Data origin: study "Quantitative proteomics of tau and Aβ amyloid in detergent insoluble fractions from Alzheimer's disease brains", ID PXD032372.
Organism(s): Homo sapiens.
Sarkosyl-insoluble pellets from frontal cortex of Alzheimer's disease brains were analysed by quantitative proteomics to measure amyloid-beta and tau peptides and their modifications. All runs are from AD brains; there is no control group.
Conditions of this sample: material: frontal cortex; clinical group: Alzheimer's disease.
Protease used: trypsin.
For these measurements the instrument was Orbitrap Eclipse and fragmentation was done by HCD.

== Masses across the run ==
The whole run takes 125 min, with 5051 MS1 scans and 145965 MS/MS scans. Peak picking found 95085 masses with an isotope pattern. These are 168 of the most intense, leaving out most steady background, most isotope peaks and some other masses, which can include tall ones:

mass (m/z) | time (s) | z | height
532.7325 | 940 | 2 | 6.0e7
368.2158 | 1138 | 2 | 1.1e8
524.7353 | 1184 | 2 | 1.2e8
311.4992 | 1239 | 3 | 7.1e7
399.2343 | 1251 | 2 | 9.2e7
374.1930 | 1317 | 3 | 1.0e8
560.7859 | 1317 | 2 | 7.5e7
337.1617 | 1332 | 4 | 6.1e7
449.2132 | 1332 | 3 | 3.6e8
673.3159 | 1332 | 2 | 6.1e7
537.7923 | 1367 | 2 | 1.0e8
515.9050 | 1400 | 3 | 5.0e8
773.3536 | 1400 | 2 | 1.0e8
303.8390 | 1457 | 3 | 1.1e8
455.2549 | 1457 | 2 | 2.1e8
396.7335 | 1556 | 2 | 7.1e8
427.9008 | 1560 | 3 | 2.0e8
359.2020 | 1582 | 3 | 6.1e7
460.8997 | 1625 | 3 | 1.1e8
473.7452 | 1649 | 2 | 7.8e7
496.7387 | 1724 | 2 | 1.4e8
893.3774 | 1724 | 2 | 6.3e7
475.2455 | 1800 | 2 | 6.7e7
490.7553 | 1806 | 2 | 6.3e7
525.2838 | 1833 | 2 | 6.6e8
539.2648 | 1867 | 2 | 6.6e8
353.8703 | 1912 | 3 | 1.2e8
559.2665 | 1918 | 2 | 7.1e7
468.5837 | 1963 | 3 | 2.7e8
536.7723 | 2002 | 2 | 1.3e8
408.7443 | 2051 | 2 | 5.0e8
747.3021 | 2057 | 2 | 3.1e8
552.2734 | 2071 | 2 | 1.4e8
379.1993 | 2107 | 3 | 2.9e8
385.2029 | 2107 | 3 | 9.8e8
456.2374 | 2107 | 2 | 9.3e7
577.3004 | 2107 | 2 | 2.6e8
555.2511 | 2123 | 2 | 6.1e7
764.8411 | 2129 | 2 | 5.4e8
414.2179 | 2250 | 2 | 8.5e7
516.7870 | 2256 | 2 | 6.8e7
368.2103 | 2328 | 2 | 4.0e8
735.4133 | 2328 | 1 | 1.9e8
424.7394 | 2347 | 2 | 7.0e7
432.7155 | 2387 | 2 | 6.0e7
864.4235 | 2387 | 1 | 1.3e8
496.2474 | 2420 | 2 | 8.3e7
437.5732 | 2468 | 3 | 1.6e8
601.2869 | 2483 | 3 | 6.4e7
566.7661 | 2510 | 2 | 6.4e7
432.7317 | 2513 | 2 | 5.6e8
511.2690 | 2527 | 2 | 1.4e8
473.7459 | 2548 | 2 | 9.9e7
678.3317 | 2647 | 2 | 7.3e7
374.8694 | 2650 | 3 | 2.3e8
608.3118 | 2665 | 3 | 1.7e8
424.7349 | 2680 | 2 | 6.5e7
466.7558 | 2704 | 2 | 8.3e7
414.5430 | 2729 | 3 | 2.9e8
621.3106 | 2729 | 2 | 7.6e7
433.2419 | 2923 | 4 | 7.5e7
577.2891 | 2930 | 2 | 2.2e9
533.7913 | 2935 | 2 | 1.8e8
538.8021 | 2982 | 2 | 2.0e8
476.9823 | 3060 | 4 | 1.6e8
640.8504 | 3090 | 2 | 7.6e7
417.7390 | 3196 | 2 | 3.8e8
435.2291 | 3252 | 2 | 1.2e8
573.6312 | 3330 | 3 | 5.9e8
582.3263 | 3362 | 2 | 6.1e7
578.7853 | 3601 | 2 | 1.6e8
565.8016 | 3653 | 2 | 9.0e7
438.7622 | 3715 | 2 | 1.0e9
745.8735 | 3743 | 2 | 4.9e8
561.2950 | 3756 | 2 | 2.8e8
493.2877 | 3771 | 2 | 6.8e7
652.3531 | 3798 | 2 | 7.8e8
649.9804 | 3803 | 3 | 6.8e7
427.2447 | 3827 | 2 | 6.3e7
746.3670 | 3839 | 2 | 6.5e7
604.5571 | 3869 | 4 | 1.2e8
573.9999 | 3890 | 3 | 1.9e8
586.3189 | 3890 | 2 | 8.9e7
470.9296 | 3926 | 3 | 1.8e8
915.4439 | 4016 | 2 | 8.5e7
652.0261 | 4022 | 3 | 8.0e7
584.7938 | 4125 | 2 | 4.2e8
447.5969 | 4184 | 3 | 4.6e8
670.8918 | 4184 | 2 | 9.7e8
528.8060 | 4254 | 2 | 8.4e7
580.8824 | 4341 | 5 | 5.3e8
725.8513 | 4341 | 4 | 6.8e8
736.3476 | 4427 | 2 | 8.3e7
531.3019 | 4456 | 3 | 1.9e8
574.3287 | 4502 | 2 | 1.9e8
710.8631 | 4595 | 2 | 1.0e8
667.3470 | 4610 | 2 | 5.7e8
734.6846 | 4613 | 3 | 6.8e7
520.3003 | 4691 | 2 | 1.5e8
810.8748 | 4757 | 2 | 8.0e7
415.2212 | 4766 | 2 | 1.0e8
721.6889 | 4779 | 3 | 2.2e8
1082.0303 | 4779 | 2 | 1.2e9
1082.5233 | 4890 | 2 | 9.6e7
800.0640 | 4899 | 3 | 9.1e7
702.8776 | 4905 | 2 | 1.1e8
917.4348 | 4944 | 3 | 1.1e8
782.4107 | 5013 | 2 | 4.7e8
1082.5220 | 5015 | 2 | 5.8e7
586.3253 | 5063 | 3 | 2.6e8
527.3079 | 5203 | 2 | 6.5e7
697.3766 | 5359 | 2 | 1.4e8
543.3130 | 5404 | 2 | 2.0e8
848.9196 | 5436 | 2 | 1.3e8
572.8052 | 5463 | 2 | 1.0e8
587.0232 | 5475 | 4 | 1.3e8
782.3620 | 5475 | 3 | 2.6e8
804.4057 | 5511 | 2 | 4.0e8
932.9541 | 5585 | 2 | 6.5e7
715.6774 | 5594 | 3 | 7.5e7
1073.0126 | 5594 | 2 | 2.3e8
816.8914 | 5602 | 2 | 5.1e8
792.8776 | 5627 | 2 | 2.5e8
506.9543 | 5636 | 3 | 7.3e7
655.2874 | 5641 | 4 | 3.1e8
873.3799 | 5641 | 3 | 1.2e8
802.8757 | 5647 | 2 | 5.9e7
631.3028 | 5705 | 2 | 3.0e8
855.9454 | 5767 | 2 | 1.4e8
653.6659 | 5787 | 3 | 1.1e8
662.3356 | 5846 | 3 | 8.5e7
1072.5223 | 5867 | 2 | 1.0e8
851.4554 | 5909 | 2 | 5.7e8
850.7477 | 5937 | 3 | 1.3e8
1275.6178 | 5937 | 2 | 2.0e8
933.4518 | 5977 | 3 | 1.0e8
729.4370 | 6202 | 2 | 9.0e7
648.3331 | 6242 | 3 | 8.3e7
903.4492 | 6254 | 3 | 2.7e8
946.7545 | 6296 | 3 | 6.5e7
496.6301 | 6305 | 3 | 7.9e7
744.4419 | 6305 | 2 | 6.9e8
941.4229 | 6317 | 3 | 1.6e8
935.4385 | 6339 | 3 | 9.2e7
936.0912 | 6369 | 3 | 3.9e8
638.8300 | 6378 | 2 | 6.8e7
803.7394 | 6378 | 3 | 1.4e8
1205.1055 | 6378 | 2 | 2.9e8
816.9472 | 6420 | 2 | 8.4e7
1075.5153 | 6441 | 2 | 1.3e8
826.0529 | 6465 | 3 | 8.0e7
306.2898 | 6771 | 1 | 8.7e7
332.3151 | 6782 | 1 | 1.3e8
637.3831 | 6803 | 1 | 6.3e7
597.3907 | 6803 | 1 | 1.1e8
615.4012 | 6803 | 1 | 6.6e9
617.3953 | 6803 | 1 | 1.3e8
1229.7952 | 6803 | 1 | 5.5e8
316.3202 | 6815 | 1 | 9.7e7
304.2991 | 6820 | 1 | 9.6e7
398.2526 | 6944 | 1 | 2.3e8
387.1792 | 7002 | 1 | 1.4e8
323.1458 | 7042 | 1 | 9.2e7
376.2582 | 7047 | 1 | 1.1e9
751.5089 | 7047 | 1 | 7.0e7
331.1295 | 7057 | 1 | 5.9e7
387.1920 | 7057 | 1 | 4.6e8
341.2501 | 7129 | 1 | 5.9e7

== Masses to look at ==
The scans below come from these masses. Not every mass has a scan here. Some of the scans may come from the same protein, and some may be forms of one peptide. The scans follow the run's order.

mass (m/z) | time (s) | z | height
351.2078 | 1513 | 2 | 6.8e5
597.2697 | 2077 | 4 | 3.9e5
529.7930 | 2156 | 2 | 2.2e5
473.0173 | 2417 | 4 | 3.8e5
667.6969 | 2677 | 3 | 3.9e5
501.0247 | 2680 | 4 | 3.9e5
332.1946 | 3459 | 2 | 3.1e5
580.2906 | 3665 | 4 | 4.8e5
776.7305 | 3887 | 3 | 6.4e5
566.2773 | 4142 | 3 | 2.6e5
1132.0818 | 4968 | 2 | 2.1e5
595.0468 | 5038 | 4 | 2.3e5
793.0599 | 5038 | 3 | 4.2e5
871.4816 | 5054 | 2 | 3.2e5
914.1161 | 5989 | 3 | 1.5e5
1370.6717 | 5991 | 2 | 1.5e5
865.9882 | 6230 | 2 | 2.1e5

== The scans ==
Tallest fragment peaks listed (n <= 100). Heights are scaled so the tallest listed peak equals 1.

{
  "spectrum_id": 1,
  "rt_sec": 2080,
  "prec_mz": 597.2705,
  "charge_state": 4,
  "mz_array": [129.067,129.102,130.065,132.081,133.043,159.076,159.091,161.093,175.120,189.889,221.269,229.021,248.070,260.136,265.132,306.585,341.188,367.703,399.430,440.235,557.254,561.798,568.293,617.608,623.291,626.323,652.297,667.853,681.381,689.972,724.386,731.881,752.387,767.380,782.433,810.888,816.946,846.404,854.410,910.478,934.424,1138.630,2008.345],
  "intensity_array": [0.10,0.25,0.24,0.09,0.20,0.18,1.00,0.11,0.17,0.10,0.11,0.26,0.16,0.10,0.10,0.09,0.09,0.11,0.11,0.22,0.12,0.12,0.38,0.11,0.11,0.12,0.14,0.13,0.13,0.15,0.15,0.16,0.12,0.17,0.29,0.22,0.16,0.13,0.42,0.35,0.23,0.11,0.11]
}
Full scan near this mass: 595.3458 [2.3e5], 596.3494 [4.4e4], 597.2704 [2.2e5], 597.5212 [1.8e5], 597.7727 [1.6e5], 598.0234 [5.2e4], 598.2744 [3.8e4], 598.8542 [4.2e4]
Match: GSWTSC[+57.0215]SSGSHDNIQTIQHQR (0.99)
Peaks accounted for:
mz,ion
133.043,immonium C(cam)
159.091,immonium W
175.120,y1
248.070,SC[+57.0215] internal
341.188,y5^2
440.235,y3
568.293,y4
623.291,y16^3
652.297,y17^3
681.381,y5
767.380,y13^2
782.433,y6
810.888,y14^2
854.410,y15^2
910.478,y7
934.424,y16^2

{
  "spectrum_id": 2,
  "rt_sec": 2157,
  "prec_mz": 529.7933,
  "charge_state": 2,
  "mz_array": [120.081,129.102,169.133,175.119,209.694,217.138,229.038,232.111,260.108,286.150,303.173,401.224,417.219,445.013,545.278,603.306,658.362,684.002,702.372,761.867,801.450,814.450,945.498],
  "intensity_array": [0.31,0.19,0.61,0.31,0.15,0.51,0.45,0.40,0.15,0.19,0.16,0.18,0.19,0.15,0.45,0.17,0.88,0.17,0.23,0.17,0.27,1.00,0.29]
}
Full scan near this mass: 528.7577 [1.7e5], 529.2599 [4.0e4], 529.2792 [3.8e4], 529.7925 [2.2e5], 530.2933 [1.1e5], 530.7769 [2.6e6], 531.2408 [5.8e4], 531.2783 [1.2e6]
Match: LMRLQNQR (0.90)
Peaks accounted for:
mz,ion
175.119,y1
217.138,a2
286.150,y2-NH3
303.173,y2
417.219,y3
545.278,y4
658.362,y5
814.450,y6
945.498,y7

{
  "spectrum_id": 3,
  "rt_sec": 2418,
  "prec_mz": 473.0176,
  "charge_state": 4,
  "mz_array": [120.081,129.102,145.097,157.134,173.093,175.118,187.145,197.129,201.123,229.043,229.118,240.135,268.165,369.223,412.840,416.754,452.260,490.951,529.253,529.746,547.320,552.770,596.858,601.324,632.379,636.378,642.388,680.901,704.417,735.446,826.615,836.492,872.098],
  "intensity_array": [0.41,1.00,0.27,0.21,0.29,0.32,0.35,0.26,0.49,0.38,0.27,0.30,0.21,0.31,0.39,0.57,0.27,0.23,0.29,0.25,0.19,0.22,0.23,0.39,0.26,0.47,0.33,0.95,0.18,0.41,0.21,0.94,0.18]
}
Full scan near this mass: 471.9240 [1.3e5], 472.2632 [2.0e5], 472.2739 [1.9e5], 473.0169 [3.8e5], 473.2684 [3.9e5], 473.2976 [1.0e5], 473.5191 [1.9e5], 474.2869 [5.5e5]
Match: VETAQPAVEKPEIKPPR (0.99)
Peaks accounted for:
mz,ion
175.118,y1
201.123,a2
229.118,b2
268.165,PAV internal
369.223,y3
529.253,b5
547.320,y9^2
596.858,y10^2
632.379,y11^2
680.901,y12^2
836.492,y7

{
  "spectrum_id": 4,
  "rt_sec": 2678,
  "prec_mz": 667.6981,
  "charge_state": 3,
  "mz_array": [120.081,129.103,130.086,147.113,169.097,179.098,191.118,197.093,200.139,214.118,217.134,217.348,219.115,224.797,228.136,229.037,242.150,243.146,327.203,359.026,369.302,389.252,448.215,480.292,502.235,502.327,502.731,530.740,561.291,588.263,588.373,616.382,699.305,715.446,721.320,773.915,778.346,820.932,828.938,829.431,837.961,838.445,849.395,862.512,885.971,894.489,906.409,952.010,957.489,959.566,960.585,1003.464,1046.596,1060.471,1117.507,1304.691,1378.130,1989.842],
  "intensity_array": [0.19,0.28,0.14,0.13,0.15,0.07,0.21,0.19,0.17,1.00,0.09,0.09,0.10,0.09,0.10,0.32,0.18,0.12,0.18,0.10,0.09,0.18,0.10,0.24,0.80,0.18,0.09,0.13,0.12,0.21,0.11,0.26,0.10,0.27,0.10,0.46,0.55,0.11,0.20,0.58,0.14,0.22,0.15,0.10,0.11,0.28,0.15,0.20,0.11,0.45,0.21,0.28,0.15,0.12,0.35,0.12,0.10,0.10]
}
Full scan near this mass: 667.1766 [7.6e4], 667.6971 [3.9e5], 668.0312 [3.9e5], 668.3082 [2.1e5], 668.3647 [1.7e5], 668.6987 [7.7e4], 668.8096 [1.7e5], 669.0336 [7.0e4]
Match: VNIQGGKEESPFVNINKK (0.99)
Peaks accounted for:
mz,ion
120.081,immonium F
129.103,y1-H2O
130.086,y1-NH3
147.113,y1
197.093,b2-NH3
200.139,NI-CO internal
214.118,b2
228.136,NI internal
242.150,IQ internal
243.146,NK internal
327.203,b3
389.252,y3
480.292,y8^2
502.327,y4
561.291,b11-H2O^2
616.382,y5
715.446,y6
773.915,y14^2
828.938,y15-H2O^2
829.431,y15-NH3^2
862.512,y7
885.971,y16-NH3^2
894.489,y16^2
959.566,y8
1046.596,y9
1304.691,y11
Probably co-isolated: AFGGPGAGC[+57.0215]ISEGR [z=2] - b2 219.115, y4 448.215, y8 849.395, y9 906.409, y10 1003.464, y12 1117.507

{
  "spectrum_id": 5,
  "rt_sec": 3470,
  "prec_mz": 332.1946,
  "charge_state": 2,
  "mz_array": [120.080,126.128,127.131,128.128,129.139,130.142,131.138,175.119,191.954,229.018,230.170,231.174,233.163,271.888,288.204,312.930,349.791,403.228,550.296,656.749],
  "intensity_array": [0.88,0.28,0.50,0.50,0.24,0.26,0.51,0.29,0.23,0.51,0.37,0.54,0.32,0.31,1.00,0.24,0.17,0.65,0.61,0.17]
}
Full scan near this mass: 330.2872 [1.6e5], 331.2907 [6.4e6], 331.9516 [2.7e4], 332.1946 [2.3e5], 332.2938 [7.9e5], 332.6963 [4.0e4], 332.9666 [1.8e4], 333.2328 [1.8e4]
Match: no peptide assigned

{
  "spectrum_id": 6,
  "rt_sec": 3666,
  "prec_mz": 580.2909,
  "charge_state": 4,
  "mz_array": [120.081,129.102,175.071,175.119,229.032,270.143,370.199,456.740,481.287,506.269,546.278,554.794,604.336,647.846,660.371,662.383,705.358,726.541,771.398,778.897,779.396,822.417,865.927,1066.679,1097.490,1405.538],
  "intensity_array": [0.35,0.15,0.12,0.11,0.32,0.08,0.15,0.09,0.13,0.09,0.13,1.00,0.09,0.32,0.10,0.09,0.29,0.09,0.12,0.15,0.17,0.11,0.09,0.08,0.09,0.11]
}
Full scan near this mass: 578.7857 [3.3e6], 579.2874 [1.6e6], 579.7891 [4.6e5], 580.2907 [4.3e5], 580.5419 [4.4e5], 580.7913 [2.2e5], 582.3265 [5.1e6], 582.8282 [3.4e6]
Match: SSIVSNSSFDSVPVSLHDERR (0.99)
Peaks accounted for:
mz,ion
120.081,immonium F
175.071,b2
175.119,y1
270.143,b3-H2O
370.199,y9^3
456.740,y7^2
506.269,y8^2
546.278,y9-NH3^2
554.794,y9^2
604.336,y10^2
647.846,y11^2
705.358,y12^2
778.897,y13^2
779.396,y13^2 iso1
822.417,y14^2
865.927,y15^2

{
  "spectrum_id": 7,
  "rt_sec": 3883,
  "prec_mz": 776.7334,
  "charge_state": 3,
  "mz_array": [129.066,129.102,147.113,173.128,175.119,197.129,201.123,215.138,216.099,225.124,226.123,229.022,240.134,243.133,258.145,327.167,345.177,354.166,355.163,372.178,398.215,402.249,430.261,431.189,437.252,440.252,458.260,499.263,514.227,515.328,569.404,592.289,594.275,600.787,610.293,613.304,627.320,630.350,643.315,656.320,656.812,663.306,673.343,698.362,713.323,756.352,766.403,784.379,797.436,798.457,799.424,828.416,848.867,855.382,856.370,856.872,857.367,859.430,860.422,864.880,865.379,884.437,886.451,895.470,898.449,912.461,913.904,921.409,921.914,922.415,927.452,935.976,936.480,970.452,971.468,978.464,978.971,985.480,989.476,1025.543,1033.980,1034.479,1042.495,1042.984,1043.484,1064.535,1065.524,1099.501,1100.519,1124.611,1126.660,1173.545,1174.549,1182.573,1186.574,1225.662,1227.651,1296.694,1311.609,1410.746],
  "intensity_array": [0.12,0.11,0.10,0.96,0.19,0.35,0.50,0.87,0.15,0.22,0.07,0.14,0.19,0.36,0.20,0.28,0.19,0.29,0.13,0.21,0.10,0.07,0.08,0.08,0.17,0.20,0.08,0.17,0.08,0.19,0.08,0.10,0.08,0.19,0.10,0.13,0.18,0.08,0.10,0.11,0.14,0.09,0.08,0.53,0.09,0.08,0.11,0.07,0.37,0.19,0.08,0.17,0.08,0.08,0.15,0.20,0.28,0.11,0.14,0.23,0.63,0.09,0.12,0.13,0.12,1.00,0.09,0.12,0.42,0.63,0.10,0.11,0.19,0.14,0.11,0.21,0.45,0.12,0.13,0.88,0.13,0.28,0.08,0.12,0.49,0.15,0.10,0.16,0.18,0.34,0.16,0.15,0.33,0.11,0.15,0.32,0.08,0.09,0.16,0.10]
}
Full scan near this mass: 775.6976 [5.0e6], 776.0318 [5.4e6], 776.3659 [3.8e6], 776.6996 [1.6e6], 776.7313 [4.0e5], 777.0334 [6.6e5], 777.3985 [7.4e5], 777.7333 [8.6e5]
Match: SLGSLSQGSTNATVLDVAQTGGHK (0.99)
Peaks accounted for:
mz,ion
129.102,y1-H2O
147.113,y1
173.128,a2
201.123,b2
216.099,TGG internal
240.134,b3-H2O
258.145,b3
327.167,b4-H2O
345.177,b4
398.215,y4
440.252,b5-H2O
458.260,b5
499.263,y5
610.293,y6-NH3
627.320,y6
656.320,b7-NH3
673.343,b7
698.362,y7
797.436,y8
828.416,y17^2
912.461,y9
927.452,y19-NH3^2
935.976,y19^2
936.480,y19^2 iso1
1025.543,y10
1064.535,y22^2
1124.611,y11
1186.574,b13-H2O
1225.662,y12
1296.694,y13
1410.746,y14
Probably co-isolated: EIELLC[+57.0215]QEHGQENDDLVQR [z=3] - y1 175.119, b2 243.133, b3 372.178, y3 402.249, y4 515.328, y7 859.430, y10 1173.545

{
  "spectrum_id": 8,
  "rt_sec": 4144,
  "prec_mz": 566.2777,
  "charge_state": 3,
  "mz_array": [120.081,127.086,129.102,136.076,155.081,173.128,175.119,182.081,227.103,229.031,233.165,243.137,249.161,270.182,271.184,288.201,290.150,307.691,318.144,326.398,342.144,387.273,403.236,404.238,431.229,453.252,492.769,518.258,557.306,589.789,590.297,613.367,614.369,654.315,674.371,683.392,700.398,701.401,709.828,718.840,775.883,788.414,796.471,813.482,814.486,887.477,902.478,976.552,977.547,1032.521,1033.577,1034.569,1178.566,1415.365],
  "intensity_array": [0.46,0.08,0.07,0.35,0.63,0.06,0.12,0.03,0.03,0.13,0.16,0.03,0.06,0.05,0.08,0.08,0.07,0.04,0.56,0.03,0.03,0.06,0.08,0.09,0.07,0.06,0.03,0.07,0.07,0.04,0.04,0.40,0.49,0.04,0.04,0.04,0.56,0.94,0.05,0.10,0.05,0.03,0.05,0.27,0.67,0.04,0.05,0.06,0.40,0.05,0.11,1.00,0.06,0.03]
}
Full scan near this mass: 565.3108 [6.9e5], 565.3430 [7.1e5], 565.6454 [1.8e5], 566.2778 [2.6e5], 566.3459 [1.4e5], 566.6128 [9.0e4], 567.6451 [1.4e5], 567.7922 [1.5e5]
Match: FLEEFENNLEREK (0.90)
Peaks accounted for:
mz,ion
120.081,immonium F
129.102,y1-H2O
233.165,a2
589.789,y9^2
654.315,y10^2
674.371,y5
709.828,y11-H2O^2
718.840,y11^2
788.414,y6
902.478,y7
1178.566,y9

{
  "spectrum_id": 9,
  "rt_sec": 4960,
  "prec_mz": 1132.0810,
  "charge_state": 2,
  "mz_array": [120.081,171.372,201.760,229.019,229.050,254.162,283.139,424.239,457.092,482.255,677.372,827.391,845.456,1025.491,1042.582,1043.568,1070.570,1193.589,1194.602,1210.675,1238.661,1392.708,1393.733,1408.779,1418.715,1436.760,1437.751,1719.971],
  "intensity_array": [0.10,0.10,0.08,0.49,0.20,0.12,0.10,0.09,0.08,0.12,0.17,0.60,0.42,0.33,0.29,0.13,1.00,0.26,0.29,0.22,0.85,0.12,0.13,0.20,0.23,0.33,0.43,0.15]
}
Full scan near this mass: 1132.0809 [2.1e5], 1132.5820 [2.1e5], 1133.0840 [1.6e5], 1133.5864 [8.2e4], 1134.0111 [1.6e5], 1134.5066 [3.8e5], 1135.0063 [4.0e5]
Match: RPPPASAPAPQPAPTPSVGSSFF (0.90)
Peaks accounted for:
mz,ion
120.081,immonium F
254.162,b2
677.372,b7
827.391,y8
845.456,b9
1025.491,y10
1042.582,a11
1070.570,b11
1193.589,y12
1194.602,y12 iso1
1238.661,b13
1436.760,b15

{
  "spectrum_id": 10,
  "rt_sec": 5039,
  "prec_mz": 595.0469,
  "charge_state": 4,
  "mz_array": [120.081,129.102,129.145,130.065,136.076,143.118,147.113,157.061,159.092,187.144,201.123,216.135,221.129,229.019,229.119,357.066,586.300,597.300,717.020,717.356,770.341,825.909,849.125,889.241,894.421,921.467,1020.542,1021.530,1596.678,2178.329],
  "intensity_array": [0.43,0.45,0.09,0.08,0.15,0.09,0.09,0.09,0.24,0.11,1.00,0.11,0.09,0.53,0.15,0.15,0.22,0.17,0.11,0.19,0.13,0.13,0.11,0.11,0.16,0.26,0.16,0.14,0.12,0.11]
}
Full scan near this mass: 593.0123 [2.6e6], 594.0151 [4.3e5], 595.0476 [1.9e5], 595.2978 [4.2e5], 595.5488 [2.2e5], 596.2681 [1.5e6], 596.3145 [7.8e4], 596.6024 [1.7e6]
Match: DLTFLHEGNDSKVDGLVNFEK (0.90)
Peaks accounted for:
mz,ion
120.081,immonium F
129.102,y1-H2O
147.113,y1
201.123,a2
216.135,SK internal
229.119,b2
717.020,y19^3
717.356,y19^3 iso1
825.909,y15^2
894.421,y16^2
921.467,y8
1020.542,y9

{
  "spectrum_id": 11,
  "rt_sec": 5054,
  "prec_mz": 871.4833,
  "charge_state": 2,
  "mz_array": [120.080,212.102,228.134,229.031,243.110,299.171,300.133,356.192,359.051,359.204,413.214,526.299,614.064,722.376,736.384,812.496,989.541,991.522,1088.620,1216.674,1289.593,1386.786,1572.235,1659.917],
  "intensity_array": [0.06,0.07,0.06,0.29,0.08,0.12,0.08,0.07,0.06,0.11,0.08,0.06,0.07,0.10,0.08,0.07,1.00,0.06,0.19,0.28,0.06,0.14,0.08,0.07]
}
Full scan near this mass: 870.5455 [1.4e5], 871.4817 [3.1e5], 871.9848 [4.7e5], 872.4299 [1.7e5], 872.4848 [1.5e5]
Match: INQGLQVPAVSLYPSR (0.99)
Peaks accounted for:
mz,ion
228.134,b2
243.110,NQ internal
299.171,QGL internal
356.192,b3
359.204,y3
413.214,b4
526.299,b5
722.376,y6
989.541,y9
1088.620,y10
1216.674,y11
1386.786,y13

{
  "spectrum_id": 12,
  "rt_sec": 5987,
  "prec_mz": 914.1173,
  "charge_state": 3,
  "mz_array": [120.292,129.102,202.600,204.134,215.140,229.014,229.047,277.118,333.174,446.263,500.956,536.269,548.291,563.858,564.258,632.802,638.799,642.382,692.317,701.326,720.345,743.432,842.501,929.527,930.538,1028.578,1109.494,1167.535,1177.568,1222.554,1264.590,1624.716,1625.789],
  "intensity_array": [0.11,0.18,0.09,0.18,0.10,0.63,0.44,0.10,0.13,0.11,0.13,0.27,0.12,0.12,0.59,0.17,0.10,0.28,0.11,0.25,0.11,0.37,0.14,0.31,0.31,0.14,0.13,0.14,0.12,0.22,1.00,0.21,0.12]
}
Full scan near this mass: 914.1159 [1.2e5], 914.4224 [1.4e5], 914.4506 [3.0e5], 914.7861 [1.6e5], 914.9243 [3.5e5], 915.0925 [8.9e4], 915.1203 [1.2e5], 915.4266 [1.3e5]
Match: EFAVTATPDQYSLC[+57.0215]EVSVTPEGVIK (0.90)
Peaks accounted for:
mz,ion
129.102,y1-H2O
277.118,b2
642.382,y6
720.345,b7
743.432,y7
842.501,y8
929.527,y9
930.538,y9 iso1
1028.578,y10

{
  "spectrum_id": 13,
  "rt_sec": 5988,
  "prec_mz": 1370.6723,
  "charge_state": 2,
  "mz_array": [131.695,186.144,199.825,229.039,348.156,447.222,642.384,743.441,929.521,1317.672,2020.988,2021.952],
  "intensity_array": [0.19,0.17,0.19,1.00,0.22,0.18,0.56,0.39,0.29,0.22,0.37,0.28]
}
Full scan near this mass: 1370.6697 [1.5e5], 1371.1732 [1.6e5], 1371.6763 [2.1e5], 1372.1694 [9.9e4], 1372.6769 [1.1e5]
Same neutral mass as scan 12, in a different charge state and at about the same time. Shared peaks include scan 12's y6, y7 and y9.
Match: EFAVTATPDQYSLC[+57.0215]EVSVTPEGVIK (0.90)
Peaks accounted for:
mz,ion
348.156,b3
447.222,b4
642.384,y6
743.441,y7
929.521,y9
1317.672,y12
2020.988,y18

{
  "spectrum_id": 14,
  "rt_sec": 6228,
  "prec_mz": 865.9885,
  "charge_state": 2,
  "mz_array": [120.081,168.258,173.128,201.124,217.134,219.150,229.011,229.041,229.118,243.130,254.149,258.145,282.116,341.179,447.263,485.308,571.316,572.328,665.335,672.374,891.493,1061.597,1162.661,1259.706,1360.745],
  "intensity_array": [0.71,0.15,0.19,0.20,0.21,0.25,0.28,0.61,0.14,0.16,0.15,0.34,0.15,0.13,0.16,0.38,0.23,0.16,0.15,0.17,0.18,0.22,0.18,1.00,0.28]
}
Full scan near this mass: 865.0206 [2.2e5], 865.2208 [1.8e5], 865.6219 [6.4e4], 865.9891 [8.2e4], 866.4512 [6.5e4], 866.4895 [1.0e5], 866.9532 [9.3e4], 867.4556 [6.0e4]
Match: SLGLTPTGILIFEGANK (0.99)
Peaks accounted for:
mz,ion
120.081,immonium F
173.128,a2
201.124,b2
258.145,b3
665.335,y6
672.374,y13-NH3^2
891.493,y8
1061.597,y10
1162.661,y11
1259.706,y12
1360.745,y13

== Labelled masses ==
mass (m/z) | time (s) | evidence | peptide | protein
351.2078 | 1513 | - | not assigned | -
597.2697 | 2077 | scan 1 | GSWTSC[+57.0215]SSGSHDNIQTIQHQR | RAPGEF2
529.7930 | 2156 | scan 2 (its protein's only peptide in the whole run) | LMRLQNQR | FTMT (rests on one peptide)
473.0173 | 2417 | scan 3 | VETAQPAVEKPEIKPPR | EPB41L4B
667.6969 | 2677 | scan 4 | VNIQGGKEESPFVNINKK | EPB41L4B
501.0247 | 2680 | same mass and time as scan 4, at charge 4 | VNIQGGKEESPFVNINKK | EPB41L4B
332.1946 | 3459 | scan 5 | not assigned | -
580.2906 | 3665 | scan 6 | SSIVSNSSFDSVPVSLHDERR | RAPGEF2
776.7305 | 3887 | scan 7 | SLGSLSQGSTNATVLDVAQTGGHK | RAPGEF2
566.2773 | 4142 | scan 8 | FLEEFENNLEREK | RAPGEF2
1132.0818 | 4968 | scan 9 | RPPPASAPAPQPAPTPSVGSSFF | SYN2
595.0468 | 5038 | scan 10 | DLTFLHEGNDSKVDGLVNFEK | RAPGEF2
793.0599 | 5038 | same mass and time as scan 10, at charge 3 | DLTFLHEGNDSKVDGLVNFEK | RAPGEF2
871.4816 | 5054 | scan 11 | INQGLQVPAVSLYPSR | RAPGEF2
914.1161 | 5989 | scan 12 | EFAVTATPDQYSLC[+57.0215]EVSVTPEGVIK | RAPGEF2
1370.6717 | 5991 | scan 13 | EFAVTATPDQYSLC[+57.0215]EVSVTPEGVIK | RAPGEF2
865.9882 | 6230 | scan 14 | SLGLTPTGILIFEGANK | EPB41L4B

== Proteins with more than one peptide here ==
- Scans 1, 6, 7, 8, 10, 11, 12 and 13: 7 peptides of Rap guanine nucleotide exchange factor 2 (RAPGEF2, Q9Y4G8). These scans cover residues 353-365, 640-664, 876-896, 930-953, 1050-1065, 1152-1172 and 1247-1267 of its 1499 residues.
- Scans 3, 4 and 14: 3 peptides of Band 4.1-like protein 4B (EPB41L4B, Q9H329). These scans cover residues 288-304, 623-640 and 656-672 of its 900 residues.